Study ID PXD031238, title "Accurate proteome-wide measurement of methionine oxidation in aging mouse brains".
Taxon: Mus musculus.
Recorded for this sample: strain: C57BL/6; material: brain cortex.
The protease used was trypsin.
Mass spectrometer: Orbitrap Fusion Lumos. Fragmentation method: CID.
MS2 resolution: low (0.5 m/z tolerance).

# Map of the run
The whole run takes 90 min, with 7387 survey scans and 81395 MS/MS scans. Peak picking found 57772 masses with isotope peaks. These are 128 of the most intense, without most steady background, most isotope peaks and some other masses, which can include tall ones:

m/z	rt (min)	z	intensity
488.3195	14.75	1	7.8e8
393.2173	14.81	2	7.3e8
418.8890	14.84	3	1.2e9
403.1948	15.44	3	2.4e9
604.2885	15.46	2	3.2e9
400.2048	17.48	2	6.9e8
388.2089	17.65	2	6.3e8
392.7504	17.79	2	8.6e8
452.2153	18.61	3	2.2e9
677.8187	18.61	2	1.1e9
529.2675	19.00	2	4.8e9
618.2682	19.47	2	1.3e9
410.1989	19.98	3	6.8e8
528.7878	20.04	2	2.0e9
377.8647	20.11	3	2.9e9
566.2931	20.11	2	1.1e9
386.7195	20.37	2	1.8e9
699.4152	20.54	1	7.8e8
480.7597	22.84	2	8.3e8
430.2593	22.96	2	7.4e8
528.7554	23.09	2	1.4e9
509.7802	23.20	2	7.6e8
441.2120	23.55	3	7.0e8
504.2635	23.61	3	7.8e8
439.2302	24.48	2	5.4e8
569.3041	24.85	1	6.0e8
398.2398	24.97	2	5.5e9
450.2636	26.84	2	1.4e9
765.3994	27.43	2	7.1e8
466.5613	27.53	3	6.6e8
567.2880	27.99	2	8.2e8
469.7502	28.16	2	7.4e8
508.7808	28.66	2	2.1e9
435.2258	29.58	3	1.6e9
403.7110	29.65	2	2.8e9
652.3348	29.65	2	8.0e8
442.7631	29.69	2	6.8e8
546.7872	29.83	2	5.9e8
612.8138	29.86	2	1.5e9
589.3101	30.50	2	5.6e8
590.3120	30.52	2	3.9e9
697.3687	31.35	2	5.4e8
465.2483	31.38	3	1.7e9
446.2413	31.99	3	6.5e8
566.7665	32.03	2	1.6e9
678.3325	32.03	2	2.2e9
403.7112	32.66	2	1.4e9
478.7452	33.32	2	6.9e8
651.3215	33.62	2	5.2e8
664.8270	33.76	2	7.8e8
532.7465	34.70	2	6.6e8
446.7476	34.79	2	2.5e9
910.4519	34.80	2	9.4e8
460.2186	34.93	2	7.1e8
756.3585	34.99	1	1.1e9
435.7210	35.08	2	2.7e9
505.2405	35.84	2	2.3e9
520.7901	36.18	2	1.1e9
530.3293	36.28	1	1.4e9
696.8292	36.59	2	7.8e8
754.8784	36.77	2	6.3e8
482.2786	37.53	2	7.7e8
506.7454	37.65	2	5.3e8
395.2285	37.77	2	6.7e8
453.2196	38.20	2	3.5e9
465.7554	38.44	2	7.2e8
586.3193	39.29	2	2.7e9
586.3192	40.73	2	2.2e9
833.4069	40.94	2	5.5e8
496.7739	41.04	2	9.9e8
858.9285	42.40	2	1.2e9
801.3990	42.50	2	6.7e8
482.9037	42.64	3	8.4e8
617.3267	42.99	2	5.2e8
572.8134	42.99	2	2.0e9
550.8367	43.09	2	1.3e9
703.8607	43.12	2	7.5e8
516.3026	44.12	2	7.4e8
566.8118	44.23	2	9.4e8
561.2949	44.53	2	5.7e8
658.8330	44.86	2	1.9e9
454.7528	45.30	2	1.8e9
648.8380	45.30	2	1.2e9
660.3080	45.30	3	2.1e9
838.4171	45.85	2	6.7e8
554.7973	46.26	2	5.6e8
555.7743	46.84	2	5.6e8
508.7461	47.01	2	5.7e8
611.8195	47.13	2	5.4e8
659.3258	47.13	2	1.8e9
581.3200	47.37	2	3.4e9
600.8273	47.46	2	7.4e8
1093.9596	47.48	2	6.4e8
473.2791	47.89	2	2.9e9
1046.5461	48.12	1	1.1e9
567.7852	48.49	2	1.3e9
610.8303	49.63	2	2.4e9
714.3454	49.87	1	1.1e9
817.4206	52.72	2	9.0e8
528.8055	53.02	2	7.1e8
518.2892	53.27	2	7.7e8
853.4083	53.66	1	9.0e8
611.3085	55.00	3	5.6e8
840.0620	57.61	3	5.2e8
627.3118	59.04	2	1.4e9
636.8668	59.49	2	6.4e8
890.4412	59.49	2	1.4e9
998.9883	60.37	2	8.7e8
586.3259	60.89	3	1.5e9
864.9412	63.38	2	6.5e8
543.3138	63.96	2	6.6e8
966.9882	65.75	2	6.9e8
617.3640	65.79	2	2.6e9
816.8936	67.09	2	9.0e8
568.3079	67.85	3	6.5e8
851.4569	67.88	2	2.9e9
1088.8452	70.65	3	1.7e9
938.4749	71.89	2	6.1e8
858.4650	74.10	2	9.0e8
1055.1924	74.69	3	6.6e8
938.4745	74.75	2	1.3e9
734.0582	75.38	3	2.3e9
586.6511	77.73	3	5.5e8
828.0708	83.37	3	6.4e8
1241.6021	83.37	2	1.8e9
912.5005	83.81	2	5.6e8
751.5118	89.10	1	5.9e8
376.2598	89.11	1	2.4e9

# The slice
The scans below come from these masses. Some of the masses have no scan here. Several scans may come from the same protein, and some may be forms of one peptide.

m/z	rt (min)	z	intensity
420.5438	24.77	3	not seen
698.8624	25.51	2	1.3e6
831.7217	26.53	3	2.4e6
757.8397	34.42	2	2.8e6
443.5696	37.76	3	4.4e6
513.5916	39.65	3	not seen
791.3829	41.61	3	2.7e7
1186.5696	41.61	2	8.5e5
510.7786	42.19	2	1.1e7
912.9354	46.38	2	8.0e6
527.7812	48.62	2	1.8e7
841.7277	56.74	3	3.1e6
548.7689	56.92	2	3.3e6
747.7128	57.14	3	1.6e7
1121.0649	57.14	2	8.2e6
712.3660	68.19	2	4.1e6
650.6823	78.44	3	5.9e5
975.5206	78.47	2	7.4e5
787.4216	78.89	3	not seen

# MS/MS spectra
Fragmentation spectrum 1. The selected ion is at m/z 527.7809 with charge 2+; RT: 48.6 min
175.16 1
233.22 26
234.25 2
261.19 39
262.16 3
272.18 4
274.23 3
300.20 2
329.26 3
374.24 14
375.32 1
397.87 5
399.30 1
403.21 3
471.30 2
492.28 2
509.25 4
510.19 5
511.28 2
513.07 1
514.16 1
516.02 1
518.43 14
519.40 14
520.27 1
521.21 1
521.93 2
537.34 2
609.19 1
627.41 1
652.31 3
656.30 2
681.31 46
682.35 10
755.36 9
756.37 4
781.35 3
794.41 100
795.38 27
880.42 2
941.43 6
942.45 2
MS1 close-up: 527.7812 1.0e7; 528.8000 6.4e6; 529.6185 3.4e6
Ions assigned:
y1 +R	175.16
y2 +V	274.23
y3 +E	403.21
y5 +YD	681.31
y6 +I	794.41
y6++	397.87
y7 +F	941.43
y7++	471.30
b2 +IF	261.19
b3 +I	374.24
b4 +Y	537.34
b5 +D	652.31
b6 +E	781.35
b7 +V	880.42
a2	233.22
a4	509.25
b3 isotope	375.32
y5 isotope	682.35
y6 isotope	795.38
y7 isotope	942.45
Top candidate: IFIYDEVR
Est. probability: 0.99
Not ruled out: none
Source protein: Sodium/potassium-transporting ATPase subunit alpha-2 (Atp1a2, Q6PIE5)

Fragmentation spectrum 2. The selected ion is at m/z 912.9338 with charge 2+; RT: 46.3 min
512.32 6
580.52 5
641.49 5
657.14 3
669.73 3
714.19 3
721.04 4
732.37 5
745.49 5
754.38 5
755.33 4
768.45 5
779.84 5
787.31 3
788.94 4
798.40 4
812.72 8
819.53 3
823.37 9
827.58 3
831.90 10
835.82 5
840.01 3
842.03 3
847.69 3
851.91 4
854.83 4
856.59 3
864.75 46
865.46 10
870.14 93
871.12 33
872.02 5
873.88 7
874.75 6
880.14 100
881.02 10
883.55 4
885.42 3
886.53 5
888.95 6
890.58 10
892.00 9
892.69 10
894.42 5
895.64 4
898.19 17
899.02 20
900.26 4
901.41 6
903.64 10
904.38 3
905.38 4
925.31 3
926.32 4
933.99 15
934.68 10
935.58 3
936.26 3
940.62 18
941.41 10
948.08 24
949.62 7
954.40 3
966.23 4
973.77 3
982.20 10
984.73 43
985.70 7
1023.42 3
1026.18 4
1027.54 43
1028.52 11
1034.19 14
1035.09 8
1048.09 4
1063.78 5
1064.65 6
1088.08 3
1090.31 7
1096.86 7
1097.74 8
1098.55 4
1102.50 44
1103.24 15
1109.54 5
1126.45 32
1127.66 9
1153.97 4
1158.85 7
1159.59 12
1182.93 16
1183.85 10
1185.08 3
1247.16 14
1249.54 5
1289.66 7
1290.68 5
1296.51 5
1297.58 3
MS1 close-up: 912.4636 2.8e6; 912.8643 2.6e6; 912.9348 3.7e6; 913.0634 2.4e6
Ions assigned:
y4	512.32
y5 +E	641.49
y9	1027.54
y10 +V	1126.45
y11 +Y	1289.66
b8-H2O	865.46
a7	768.45
y8 or b9	940.62
y9 isotope	1028.52
y11 isotope	1290.68
Top candidate: ISM[Oxidation]ADYVSGELEHVTR with an M+2 precursor
Est. probability: 0.30
Not ruled out: anything else, 0.70
Source protein: ATP-dependent 6-phosphofructokinase, liver type (Pfkl, P12382), if the peptide is right

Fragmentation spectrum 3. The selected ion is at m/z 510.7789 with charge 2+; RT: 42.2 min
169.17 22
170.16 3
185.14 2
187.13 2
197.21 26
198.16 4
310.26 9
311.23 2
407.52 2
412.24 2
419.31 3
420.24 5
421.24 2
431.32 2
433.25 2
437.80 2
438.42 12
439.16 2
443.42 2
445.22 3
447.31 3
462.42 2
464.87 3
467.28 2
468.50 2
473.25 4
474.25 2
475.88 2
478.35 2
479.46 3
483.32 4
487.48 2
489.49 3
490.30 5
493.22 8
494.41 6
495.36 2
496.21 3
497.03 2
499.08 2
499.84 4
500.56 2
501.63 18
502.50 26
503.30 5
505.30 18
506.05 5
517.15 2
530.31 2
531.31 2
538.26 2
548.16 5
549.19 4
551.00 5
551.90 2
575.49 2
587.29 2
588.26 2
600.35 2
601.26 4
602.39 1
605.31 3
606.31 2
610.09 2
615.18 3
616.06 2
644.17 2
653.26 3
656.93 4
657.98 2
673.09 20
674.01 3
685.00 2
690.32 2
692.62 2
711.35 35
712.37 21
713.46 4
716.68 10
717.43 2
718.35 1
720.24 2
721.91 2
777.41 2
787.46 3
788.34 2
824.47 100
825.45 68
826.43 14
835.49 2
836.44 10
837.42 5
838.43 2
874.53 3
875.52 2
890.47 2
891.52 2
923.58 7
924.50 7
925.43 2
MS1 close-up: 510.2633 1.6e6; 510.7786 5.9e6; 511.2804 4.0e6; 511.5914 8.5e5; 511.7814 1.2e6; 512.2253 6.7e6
Ions assigned:
y3 +WSK	420.24
y5 +YQ	711.35
y6 +I	824.47
y7 +V	923.58
b2 +PV	197.21
b3 +I	310.26
b4 +Y	473.25
b6 +QW	787.46
b7 +S	874.53
y4-H2O	530.31
a2	169.17
parent-H2O++	501.63
y5 isotope	712.37
y6 isotope	825.45
b7 isotope	875.52
Top candidate: PVIYQWSK
Est. probability: 0.99
Not ruled out: none
Source protein: Leucine-rich glioma-inactivated protein 1 (Lgi1, Q9JIA1)

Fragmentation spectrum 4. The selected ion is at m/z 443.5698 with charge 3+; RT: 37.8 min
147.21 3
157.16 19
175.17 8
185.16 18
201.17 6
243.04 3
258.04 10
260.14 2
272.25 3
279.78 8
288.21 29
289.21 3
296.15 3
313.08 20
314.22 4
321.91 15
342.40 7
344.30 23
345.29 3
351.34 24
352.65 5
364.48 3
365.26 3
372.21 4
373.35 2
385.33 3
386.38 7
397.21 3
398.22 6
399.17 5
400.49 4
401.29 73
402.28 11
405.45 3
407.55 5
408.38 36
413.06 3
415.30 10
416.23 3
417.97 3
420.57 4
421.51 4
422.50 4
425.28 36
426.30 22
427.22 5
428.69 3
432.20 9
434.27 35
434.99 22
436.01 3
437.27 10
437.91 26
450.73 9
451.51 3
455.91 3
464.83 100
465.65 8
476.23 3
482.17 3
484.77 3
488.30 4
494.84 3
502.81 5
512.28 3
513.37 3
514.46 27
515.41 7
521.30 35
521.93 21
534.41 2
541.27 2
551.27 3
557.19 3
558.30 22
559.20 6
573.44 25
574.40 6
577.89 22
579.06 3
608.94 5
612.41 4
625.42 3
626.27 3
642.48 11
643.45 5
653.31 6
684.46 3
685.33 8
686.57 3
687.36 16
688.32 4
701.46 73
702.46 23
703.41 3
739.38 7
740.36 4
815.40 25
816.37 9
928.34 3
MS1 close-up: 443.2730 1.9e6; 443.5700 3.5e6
Ions assigned:
y1 +R	175.17
y2 +I	288.21
y3 +L	401.29
y4 +I	514.46
y4++	258.04
y5 +Q	642.48
y5++	321.91
y8++ +GAE	450.73
b5	558.30
b6 +E	687.36
b6++	344.30
b7 +Q	815.40
b7++	408.38
b8++ +I	464.83
b9++ +L	521.30
b10++ +I	577.89
y1-H2O	157.16
parent-H2O+++	437.91
y4 isotope	515.41
b5 isotope	559.20
y5 isotope	643.45
b6 isotope	688.32
b7 isotope	816.37
Top candidate: HYEGAEQILIR
Est. probability: 0.99
Not ruled out: none
Source protein: L-fucose kinase (Fcsk, Q7TMC8)

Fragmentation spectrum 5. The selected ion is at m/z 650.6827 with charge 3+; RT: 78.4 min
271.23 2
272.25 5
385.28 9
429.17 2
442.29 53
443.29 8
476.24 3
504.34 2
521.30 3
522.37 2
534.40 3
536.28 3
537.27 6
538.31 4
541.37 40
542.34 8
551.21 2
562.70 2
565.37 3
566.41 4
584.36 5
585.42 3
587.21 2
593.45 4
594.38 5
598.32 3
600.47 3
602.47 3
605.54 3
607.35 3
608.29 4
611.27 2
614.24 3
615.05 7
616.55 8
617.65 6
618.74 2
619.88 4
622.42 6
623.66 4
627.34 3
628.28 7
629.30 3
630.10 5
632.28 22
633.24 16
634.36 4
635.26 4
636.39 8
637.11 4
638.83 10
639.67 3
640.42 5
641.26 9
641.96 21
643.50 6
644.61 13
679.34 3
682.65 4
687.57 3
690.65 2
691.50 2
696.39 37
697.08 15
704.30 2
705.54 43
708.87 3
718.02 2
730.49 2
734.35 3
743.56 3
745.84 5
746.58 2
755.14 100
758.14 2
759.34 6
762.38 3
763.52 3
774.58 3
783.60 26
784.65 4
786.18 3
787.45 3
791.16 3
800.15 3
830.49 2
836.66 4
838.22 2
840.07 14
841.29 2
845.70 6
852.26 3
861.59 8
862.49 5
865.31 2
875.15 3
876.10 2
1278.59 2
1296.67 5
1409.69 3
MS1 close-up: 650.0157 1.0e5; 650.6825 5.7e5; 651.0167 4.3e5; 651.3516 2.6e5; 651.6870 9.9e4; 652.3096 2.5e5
Ions assigned:
y2 +PR	272.25
y3 +L	385.28
y4 +G	442.29
y5 +V	541.37
b5	566.41
b6 +L	679.34
b12	1296.67
b13 +L	1409.69
b13++	705.54
b14++ +V	755.14
b15++ +G	783.60
b16++ +L	840.07
b13-H2O++	696.39
parent-H2O+++	644.61
y4 isotope	443.29
y5 isotope	542.34
Top candidate: FIGFTLGQDTDTLVGLPR
Est. probability: 0.99
Not ruled out: none
Source protein: Striatin-interacting proteins 2 (Strip2, Q8C9H6)

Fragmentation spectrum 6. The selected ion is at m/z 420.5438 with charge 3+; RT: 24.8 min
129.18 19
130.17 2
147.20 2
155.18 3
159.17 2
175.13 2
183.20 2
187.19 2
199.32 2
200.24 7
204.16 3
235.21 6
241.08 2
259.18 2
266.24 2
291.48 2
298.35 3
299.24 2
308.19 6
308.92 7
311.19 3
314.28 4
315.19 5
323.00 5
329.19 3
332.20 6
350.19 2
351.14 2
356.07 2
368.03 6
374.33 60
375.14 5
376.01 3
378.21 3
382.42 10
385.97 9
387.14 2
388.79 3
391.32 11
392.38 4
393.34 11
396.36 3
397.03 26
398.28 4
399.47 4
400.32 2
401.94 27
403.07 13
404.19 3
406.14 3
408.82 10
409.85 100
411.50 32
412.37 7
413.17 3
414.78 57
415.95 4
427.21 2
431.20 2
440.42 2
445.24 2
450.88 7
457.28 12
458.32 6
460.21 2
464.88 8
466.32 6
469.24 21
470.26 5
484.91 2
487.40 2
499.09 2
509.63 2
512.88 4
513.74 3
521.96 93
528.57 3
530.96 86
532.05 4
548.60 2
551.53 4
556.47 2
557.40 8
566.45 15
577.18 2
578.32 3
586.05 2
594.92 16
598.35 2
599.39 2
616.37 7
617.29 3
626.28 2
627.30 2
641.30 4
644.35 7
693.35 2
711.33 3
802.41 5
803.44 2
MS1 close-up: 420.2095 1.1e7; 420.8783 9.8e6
Ions assigned:
y2 +GK	204.16
y3 +Q	332.20
y4 +H	469.24
y5 +F	616.37
y6 +W	802.41
y6++	401.94
y8++ +EE	530.96
y9++ +K	594.92
y9+++	397.03
b2 +AK	200.24
b3 +E	329.19
b5 +EW	644.35
b9++	557.40
y1-H2O	129.18
y7-H2O++	457.28
y8-H2O++	521.96
parent-H2O+++	414.78
imm. W	159.17
y4 isotope	470.26
y5 isotope	617.29
y6 isotope	803.44
Top candidate: AKEEWFHQGK
Est. probability: 0.99
Not ruled out: none
Source protein: Splicing regulator ARVCF (Arvcf, P98203)

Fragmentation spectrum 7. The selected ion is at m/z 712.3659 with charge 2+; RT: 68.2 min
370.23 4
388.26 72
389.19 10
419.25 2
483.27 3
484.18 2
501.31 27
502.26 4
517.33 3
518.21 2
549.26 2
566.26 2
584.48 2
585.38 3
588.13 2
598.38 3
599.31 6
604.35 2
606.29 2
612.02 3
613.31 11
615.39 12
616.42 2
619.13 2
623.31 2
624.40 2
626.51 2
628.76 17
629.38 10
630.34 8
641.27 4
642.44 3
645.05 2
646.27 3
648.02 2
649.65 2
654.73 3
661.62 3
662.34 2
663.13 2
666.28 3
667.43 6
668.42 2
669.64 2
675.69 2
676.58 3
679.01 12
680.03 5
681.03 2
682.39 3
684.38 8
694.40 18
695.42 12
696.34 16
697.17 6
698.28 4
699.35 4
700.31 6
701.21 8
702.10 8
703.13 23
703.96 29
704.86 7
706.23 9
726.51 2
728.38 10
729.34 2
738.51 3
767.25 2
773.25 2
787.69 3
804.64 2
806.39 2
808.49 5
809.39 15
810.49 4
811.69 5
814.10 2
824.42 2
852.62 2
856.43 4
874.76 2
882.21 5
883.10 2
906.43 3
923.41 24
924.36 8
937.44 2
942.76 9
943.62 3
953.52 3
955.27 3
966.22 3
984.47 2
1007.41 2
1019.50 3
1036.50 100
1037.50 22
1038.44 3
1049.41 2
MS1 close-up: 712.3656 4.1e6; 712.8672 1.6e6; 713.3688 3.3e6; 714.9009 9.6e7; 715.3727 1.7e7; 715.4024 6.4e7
Ions assigned:
y4	388.26
y5 +L	501.31
y6 +N	615.39
y7 +L	728.38
y8 +Q	856.43
y9 +C[Trioxidation]	1007.41
b6	696.34
b7 +L	809.39
b8 +N	923.41
b9 +L	1036.50
y4-H2O	370.23
y5-H2O	483.27
b8-NH3	906.43
b9-NH3	1019.50
y4 isotope	389.19
y5 isotope	502.26
y6 isotope	616.42
b6 isotope	697.17
y7 isotope	729.34
b7 isotope	810.49
b8 isotope	924.36
b9 isotope	1037.50
Top candidate: VLGFC[Trioxidation]QLNLPSGK
Est. probability: 0.90
Not ruled out: none
Source protein: Sodium/potassium-transporting ATPase subunit alpha-2 (Atp1a2, Q6PIE5)

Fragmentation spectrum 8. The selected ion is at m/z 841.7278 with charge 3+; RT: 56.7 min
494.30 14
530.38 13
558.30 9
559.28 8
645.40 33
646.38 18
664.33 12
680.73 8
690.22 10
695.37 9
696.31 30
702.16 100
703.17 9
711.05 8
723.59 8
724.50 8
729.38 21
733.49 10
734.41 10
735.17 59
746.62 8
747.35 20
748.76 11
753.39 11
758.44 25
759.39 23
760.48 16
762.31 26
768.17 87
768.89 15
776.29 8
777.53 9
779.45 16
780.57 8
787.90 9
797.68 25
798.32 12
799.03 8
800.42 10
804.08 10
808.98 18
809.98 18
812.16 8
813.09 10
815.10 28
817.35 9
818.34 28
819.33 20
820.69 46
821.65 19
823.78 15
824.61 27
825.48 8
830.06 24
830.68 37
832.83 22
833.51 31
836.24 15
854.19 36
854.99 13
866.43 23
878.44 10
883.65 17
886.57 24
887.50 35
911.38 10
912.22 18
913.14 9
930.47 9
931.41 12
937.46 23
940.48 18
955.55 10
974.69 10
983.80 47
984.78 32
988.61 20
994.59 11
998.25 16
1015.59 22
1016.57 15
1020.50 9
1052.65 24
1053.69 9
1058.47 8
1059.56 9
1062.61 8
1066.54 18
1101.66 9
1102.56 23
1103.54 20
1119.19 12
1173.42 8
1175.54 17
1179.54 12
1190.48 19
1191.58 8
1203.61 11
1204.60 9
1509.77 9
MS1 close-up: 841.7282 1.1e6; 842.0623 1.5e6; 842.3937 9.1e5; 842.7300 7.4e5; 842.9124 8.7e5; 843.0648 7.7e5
Ions assigned:
y4	530.38
y5 +D	645.40
y6 +L	758.44
y7 +Q	886.57
y8 +E	1015.59
y9 +S	1102.56
y10 +T	1203.61
y12++ +DM[Oxidation]	733.49
y13++ +K	797.68
y14++ +L	854.19
y15++ +D	911.38
y17++ +GS	983.80
y19++ +VH	1101.66
b5	558.30
b8 +GSD	817.35
b9 +L	930.47
b10 +K	1058.47
b11 +D	1173.42
b16++	883.65
y5 isotope	646.38
y8 isotope	1016.57
y9 isotope	1103.54
y10 isotope	1204.60
Top candidate: AC[Trioxidation]VVHGSDLKDM[Oxidation]TSEQLDEILR
Est. probability: 0.85
Not ruled out: anything else, 0.15
Source protein: Sodium/potassium-transporting ATPase subunit alpha-2 (Atp1a2, Q6PIE5)

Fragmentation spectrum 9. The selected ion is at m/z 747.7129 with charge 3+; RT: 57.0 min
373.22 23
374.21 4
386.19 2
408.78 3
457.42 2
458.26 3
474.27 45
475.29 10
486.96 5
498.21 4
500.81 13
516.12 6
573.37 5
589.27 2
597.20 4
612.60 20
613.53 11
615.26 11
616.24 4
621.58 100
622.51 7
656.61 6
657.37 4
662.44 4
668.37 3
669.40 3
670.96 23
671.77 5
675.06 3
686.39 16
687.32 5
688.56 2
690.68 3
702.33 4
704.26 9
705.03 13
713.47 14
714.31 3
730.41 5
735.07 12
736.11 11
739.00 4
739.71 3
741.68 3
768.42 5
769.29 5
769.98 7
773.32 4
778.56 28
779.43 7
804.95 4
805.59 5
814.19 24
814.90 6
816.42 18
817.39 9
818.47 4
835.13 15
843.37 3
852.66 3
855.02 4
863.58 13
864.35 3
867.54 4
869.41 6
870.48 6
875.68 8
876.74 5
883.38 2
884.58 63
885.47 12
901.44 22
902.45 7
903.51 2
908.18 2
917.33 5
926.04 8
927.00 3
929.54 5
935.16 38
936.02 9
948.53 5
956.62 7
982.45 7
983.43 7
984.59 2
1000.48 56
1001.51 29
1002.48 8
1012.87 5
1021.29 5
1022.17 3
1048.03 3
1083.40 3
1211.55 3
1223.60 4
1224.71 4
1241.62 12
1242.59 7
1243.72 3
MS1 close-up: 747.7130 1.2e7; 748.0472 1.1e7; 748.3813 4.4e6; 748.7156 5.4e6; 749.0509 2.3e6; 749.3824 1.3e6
Ions assigned:
y3 +PEK	373.22
y4 +T	474.27
y5 +V	573.37
y6 +E	702.33
y7 +N	816.42
y8 +L	929.54
y11 +PNT	1241.62
y11++	621.58
y12++ +V	670.96
y13++ +Q	735.07
y14++ +S	778.56
y15++ +A	814.19
y16++ +V	863.58
b6	615.26
b7 +A	686.39
b8 +S	773.32
b9 +Q	901.44
b10 +V	1000.48
b10++	500.81
b12 +PN	1211.55
b14++ +TL	713.47
b16++ +NE	835.13
b17++ +V	884.58
b18++ +T	935.16
b5-H2O	498.21
b7-H2O	668.37
b9-H2O	883.38
b18-H2O++	926.04
y3 isotope	374.21
y4 isotope	475.29
b6 isotope	616.24
b7 isotope	687.32
y7 isotope	817.39
b9 isotope	902.45
b10 isotope	1001.51
y11 isotope	1242.59
Top candidate: SLEGEVASQVPNTLNEVTPEK
Est. probability: 0.99
Not ruled out: none
Source protein: Reticulon-3 (Rtn3, Q9ES97)

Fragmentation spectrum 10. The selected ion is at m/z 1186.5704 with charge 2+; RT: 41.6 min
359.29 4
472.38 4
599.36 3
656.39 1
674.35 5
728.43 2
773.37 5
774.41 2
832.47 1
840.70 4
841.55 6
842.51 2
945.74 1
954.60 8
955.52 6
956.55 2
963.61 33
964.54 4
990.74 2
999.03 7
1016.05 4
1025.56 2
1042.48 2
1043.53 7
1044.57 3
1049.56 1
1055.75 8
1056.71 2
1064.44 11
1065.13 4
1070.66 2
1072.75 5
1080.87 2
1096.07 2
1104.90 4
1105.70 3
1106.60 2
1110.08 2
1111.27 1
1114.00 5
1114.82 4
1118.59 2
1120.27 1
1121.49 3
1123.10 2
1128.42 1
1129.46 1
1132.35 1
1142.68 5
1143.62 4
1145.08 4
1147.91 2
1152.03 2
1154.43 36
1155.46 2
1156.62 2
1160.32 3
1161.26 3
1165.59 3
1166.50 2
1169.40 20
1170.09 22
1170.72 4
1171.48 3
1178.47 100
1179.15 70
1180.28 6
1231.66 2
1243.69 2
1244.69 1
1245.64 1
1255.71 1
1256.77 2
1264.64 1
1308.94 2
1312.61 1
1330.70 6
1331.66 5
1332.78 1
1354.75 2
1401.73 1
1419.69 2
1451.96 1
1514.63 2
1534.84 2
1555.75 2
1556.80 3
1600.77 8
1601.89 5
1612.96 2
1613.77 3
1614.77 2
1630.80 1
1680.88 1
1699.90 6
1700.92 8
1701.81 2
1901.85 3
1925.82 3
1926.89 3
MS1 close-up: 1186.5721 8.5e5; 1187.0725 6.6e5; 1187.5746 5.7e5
Ions assigned:
y5	599.36
y6 +E	728.43
y7 +L	841.55
y8 +I	954.60
y12	1330.70
y16	1699.90
b20++	1064.44
b3-H2O	359.29
b10-NH3	1025.56
parent-NH3++	1178.47
y7 isotope	842.51
y12 isotope	1331.66
y16 isotope	1700.92
Top candidate: QTFAPQSGPQSSSDILEHTDVK
Est. probability: 0.99
Not ruled out: none
Source protein: Reticulon-3 (Rtn3, Q9ES97)

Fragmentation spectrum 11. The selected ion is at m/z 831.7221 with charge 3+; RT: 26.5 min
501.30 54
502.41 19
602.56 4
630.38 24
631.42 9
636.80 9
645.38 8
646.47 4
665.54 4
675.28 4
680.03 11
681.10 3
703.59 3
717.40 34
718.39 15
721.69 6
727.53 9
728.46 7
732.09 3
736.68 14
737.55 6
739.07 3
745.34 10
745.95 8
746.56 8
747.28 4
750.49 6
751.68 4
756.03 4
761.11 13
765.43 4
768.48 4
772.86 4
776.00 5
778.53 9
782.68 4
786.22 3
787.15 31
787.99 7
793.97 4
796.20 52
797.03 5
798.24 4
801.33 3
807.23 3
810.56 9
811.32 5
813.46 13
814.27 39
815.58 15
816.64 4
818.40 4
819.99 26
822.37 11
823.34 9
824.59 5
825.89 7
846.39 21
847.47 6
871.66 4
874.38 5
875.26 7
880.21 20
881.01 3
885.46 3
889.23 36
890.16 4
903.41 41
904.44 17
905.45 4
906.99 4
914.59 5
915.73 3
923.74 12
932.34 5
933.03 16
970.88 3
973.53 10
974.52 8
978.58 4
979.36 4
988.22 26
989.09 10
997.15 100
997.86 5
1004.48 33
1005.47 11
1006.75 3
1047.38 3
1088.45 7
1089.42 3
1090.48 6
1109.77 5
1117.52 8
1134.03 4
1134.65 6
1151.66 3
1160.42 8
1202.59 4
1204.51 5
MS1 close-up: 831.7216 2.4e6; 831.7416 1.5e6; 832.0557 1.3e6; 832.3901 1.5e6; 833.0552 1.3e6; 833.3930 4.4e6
Ions assigned:
y4	501.30
y5 +E	630.38
y6 +S	717.40
y7 +E	846.39
y8 +G	903.41
y9 +T	1004.48
y10 +L	1117.52
y11 +S	1204.51
y14++ +DNS	761.11
y15++ +V	810.56
y20++	1090.48
y20+++	727.53
y21++ +S	1134.03
b8	874.38
b9 +V	973.53
b10 +D	1088.45
b11 +N	1202.59
b14++ +SSL	745.34
b15++ +T	796.20
b17++ +GE	889.23
b19++ +SE	997.15
y8-H2O	885.46
b13-H2O++	680.03
b16-H2O++	815.58
y4 isotope	502.41
y5 isotope	631.42
y6 isotope	718.39
y7 isotope	847.47
y8 isotope	904.44
b9 isotope	974.52
y9 isotope	1005.47
b10 isotope	1089.42
Top candidate: IISSHGC[Trioxidation]KVDNSSLTGESEPQTR
Est. probability: 0.75
Not ruled out: anything else, 0.25
Source protein: Sodium/potassium-transporting ATPase subunit alpha-2 (Atp1a2, Q6PIE5), if the peptide is right

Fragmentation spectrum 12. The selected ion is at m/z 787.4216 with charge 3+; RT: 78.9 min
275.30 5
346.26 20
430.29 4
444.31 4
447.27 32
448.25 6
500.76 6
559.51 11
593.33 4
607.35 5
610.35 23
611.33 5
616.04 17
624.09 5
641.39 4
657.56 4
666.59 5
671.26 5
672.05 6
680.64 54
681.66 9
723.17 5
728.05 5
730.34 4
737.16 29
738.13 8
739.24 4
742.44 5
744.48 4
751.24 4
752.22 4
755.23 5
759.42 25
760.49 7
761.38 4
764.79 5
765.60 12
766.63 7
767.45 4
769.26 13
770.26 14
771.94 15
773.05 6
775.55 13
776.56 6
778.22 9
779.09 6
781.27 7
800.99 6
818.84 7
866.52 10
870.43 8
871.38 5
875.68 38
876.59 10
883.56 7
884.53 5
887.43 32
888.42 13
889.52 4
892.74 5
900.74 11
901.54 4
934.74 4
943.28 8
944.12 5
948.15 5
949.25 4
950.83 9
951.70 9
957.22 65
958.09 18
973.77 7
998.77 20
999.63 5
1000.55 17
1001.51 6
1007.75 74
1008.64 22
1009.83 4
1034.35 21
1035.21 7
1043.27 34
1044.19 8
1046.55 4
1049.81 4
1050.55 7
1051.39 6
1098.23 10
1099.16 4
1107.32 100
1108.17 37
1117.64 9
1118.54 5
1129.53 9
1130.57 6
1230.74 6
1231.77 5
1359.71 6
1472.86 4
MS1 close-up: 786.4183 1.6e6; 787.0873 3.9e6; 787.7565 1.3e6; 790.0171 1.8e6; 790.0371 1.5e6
Ions assigned:
y2 +QK	275.30
y3 +A	346.26
y4 +T	447.27
y5 +Y	610.35
b6	641.39
b8 +EI	883.56
b9 +Y	1046.55
b10 +A	1117.64
b10++	559.51
b11 +L	1230.74
b11++	616.04
b12 +E	1359.71
b12++	680.64
b13 +I	1472.86
b13++	737.16
b14++ +Q	800.99
y4-NH3	430.29
y5-NH3	593.33
b8-NH3	866.52
y4 isotope	448.25
y5 isotope	611.33
b8 isotope	884.53
b10 isotope	1118.54
b11 isotope	1231.77
Top candidate: KGTQLLEIYALEIQM[Oxidation]YTAQK with an M+3 precursor
Est. probability: 0.99
Not ruled out: none
Source protein: COP9 signalosome complex subunit 2 (Cops2, P61202)

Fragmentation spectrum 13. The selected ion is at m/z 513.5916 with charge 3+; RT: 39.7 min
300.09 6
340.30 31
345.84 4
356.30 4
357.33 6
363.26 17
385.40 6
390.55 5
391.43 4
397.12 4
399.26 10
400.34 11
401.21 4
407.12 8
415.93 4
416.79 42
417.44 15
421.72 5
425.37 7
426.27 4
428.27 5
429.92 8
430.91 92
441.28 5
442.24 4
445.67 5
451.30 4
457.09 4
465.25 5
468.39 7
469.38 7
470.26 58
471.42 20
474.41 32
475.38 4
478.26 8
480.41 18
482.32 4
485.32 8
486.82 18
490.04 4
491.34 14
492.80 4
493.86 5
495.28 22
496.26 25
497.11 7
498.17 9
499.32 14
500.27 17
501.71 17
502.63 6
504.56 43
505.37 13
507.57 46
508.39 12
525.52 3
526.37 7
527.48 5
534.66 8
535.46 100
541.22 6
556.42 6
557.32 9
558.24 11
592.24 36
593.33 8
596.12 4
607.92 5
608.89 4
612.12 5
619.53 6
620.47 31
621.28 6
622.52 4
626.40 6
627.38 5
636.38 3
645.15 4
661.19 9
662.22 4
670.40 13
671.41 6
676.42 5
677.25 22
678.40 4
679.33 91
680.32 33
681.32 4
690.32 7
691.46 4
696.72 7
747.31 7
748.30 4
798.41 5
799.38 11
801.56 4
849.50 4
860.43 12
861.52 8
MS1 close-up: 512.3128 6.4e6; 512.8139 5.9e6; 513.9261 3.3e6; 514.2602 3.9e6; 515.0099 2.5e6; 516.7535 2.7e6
Ions assigned:
y5	535.46
y6 +G	592.24
y7 +S	679.33
y7++	340.30
y9 +GI	849.50
y11++ +AM[Oxidation]	534.66
b3 +ADI	300.09
b4 +G	357.33
b5 +I	470.26
b6 +A	541.22
b11++	501.71
b7-H2O	670.40
b5 isotope	471.42
y6 isotope	593.33
b7-H2O isotope	671.41
y7 isotope	680.32
Top candidate: ADIGIAM[Oxidation]GISGSDVSK with an M+2 precursor
Est. probability: 0.98
Not ruled out: none
Source protein: Sodium/potassium-transporting ATPase subunit alpha-2 (Atp1a2, Q6PIE5)

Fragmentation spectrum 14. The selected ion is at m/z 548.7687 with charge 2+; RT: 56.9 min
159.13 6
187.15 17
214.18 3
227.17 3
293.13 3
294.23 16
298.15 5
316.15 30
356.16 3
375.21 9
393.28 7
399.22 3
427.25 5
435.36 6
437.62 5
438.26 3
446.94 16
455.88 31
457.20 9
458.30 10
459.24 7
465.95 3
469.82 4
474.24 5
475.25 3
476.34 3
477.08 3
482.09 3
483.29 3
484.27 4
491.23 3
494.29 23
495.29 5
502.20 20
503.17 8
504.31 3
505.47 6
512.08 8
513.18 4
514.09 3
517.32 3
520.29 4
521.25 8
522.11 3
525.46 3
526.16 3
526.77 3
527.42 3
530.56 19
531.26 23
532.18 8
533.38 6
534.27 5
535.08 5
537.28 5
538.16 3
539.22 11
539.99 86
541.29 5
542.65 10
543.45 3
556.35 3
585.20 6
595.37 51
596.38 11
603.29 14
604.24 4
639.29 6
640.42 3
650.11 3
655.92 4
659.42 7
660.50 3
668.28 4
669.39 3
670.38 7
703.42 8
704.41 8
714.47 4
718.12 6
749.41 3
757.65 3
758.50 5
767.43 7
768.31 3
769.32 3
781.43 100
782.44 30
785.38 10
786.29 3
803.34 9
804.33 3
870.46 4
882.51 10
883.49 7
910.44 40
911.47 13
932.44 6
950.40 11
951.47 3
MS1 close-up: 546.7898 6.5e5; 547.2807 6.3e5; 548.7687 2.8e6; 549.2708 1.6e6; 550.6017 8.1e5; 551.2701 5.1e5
Ions assigned:
y2 +FK	294.23
y3 +V	393.28
y4 +T	494.29
y5 +T	595.37
y6 +W	781.43
y7 +E	910.44
y7++	455.88
b2 +DA	187.15
b3 +E	316.15
b4 +W	502.20
b5 +T	603.29
b7 +TV	803.34
b8 +F	950.40
y3-H2O	375.21
y4-H2O	476.34
y7-H2O++	446.94
b4-H2O	484.27
b5-H2O	585.20
b7-H2O	785.38
b8-H2O	932.44
parent-H2O++	539.99
y4 isotope	495.29
b4 isotope	503.17
y5 isotope	596.38
b5 isotope	604.24
y6 isotope	782.44
b7-H2O isotope	786.29
b7 isotope	804.33
y7 isotope	911.47
b8 isotope	951.47
Top candidate: DAEWTTVFK
Est. probability: 0.99
Not ruled out: none
Source protein: Splicing regulator ARVCF (Arvcf, P98203)

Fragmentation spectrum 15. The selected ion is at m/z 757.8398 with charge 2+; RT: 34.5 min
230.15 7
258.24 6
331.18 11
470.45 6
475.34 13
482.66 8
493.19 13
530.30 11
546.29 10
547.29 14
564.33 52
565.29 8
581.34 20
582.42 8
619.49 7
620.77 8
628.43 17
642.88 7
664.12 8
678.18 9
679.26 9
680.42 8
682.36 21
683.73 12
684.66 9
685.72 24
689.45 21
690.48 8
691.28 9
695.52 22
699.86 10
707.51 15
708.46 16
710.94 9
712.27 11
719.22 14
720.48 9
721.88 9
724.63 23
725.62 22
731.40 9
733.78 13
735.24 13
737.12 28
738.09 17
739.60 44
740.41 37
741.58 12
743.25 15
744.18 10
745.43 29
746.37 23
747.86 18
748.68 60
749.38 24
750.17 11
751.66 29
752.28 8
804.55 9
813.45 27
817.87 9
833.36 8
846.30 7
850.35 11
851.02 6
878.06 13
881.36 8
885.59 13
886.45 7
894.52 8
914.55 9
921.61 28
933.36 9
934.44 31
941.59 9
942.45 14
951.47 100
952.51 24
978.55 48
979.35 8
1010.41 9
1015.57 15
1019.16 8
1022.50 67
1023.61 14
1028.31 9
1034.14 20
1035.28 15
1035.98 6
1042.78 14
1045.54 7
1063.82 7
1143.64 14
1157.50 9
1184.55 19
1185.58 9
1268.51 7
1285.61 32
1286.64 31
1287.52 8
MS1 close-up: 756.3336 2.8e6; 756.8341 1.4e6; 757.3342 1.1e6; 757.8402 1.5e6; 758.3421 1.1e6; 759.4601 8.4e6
Ions assigned:
y2 +PN	230.15
y3 +T	331.18
y5 +SY	581.34
y6 +T	682.36
y9 +PTA	951.47
y10 +A	1022.50
y11 +Y	1185.58
y12 +T	1286.64
b4	493.19
b5 +A	564.33
b8 +PTA	833.36
b9 +T	934.44
b11 +SY	1184.55
b12 +T	1285.61
b5-H2O	546.29
b5-NH3	547.29
parent-H2O++	748.68
b5 isotope	565.29
y5 isotope	582.42
y9 isotope	952.51
y10 isotope	1023.61
y12 isotope	1287.52
Top candidate: NNTYAPTATSYTPN
Est. probability: 0.99
Not ruled out: none
Source protein: Gamma-aminobutyric acid receptor subunit alpha-1 (Gabra1, P62812)

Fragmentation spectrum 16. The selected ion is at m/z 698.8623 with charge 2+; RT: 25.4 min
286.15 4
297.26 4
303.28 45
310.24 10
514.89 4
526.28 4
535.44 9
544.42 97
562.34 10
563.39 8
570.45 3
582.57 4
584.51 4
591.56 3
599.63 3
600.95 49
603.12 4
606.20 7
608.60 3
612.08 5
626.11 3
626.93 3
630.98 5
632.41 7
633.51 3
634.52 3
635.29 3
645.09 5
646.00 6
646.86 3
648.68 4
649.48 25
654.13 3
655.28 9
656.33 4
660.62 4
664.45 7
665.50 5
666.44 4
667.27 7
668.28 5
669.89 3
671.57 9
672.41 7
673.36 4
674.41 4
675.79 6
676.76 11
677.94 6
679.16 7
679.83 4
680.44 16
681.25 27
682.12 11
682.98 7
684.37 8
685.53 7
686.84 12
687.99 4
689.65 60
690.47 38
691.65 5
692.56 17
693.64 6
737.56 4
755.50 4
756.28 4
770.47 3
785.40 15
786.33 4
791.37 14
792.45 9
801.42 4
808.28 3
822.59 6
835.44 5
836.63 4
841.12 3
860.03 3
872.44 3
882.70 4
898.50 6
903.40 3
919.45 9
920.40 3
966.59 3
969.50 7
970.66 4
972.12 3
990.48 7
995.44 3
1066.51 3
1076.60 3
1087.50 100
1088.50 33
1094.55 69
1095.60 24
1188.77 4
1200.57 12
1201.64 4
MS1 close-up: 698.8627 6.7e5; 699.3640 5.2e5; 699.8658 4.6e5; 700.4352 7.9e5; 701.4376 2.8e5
Ions assigned:
y2 +QR	303.28
y5 +GSD	562.34
y7 +TQ	791.37
y8 +Q	919.45
y9 +A	990.48
y10 +P	1087.50
y10++	544.42
y11 +L	1200.57
y11++	600.95
y12++ +P	649.48
b3 +VPL	310.24
b8	835.44
b11 +GSD	1094.55
y2-NH3	286.15
y10-H2O++	535.44
b11-H2O	1076.60
parent-H2O++	689.65
y7 isotope	792.45
y8 isotope	920.40
y10 isotope	1088.50
b11 isotope	1095.60
y11 isotope	1201.64
Top candidate: VPLPAQTQGSDQR
Est. probability: 0.99
Not ruled out: none
Source protein: Fibroblast growth factor receptor substrate 3 (Frs3, Q91WJ0)

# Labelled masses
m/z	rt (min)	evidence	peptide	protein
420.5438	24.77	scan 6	AKEEWFHQGK	Arvcf
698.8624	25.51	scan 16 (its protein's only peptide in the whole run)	VPLPAQTQGSDQR	Frs3 (rests on one peptide)
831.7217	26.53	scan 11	IISSHGC[Trioxidation]KVDNSSLTGESEPQTR (uncertain)	Atp1a2, if the peptide is right
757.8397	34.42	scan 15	NNTYAPTATSYTPN	Gabra1
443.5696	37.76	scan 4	HYEGAEQILIR	Fcsk
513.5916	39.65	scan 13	ADIGIAM[Oxidation]GISGSDVSK with an M+2 precursor	Atp1a2
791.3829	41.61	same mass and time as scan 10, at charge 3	QTFAPQSGPQSSSDILEHTDVK	Rtn3
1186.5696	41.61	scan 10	QTFAPQSGPQSSSDILEHTDVK	Rtn3
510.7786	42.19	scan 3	PVIYQWSK	Lgi1
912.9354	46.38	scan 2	ISM[Oxidation]ADYVSGELEHVTR with an M+2 precursor (only a guess)	Pfkl, if the peptide is right
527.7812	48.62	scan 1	IFIYDEVR	Atp1a2
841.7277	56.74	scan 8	AC[Trioxidation]VVHGSDLKDM[Oxidation]TSEQLDEILR	Atp1a2
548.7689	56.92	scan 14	DAEWTTVFK	Arvcf
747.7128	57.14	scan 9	SLEGEVASQVPNTLNEVTPEK	Rtn3
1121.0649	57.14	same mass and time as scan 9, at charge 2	SLEGEVASQVPNTLNEVTPEK	Rtn3
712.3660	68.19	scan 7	VLGFC[Trioxidation]QLNLPSGK	Atp1a2
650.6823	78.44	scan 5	FIGFTLGQDTDTLVGLPR	Strip2
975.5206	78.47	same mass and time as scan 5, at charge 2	FIGFTLGQDTDTLVGLPR	Strip2
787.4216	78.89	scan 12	KGTQLLEIYALEIQM[Oxidation]YTAQK with an M+3 precursor	Cops2

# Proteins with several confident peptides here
- Scans 1, 7, 8 and 13: 4 peptides of Sodium/potassium-transporting ATPase subunit alpha-2 (Atp1a2, Q6PIE5). These scans cover residues 549-561, 659-680, 725-740 and 995-1002 of its 1020 residues. Scan 11 may belong here too.
- Scans 6 and 14: 2 peptides of Splicing regulator ARVCF (Arvcf, P98203). These scans cover residues 514-522 and 623-632 of its 962 residues.
- Scans 9 and 10: 2 peptides of Reticulon-3 (Rtn3, Q9ES97). These scans cover residues 529-549 and 710-731 of its 964 residues.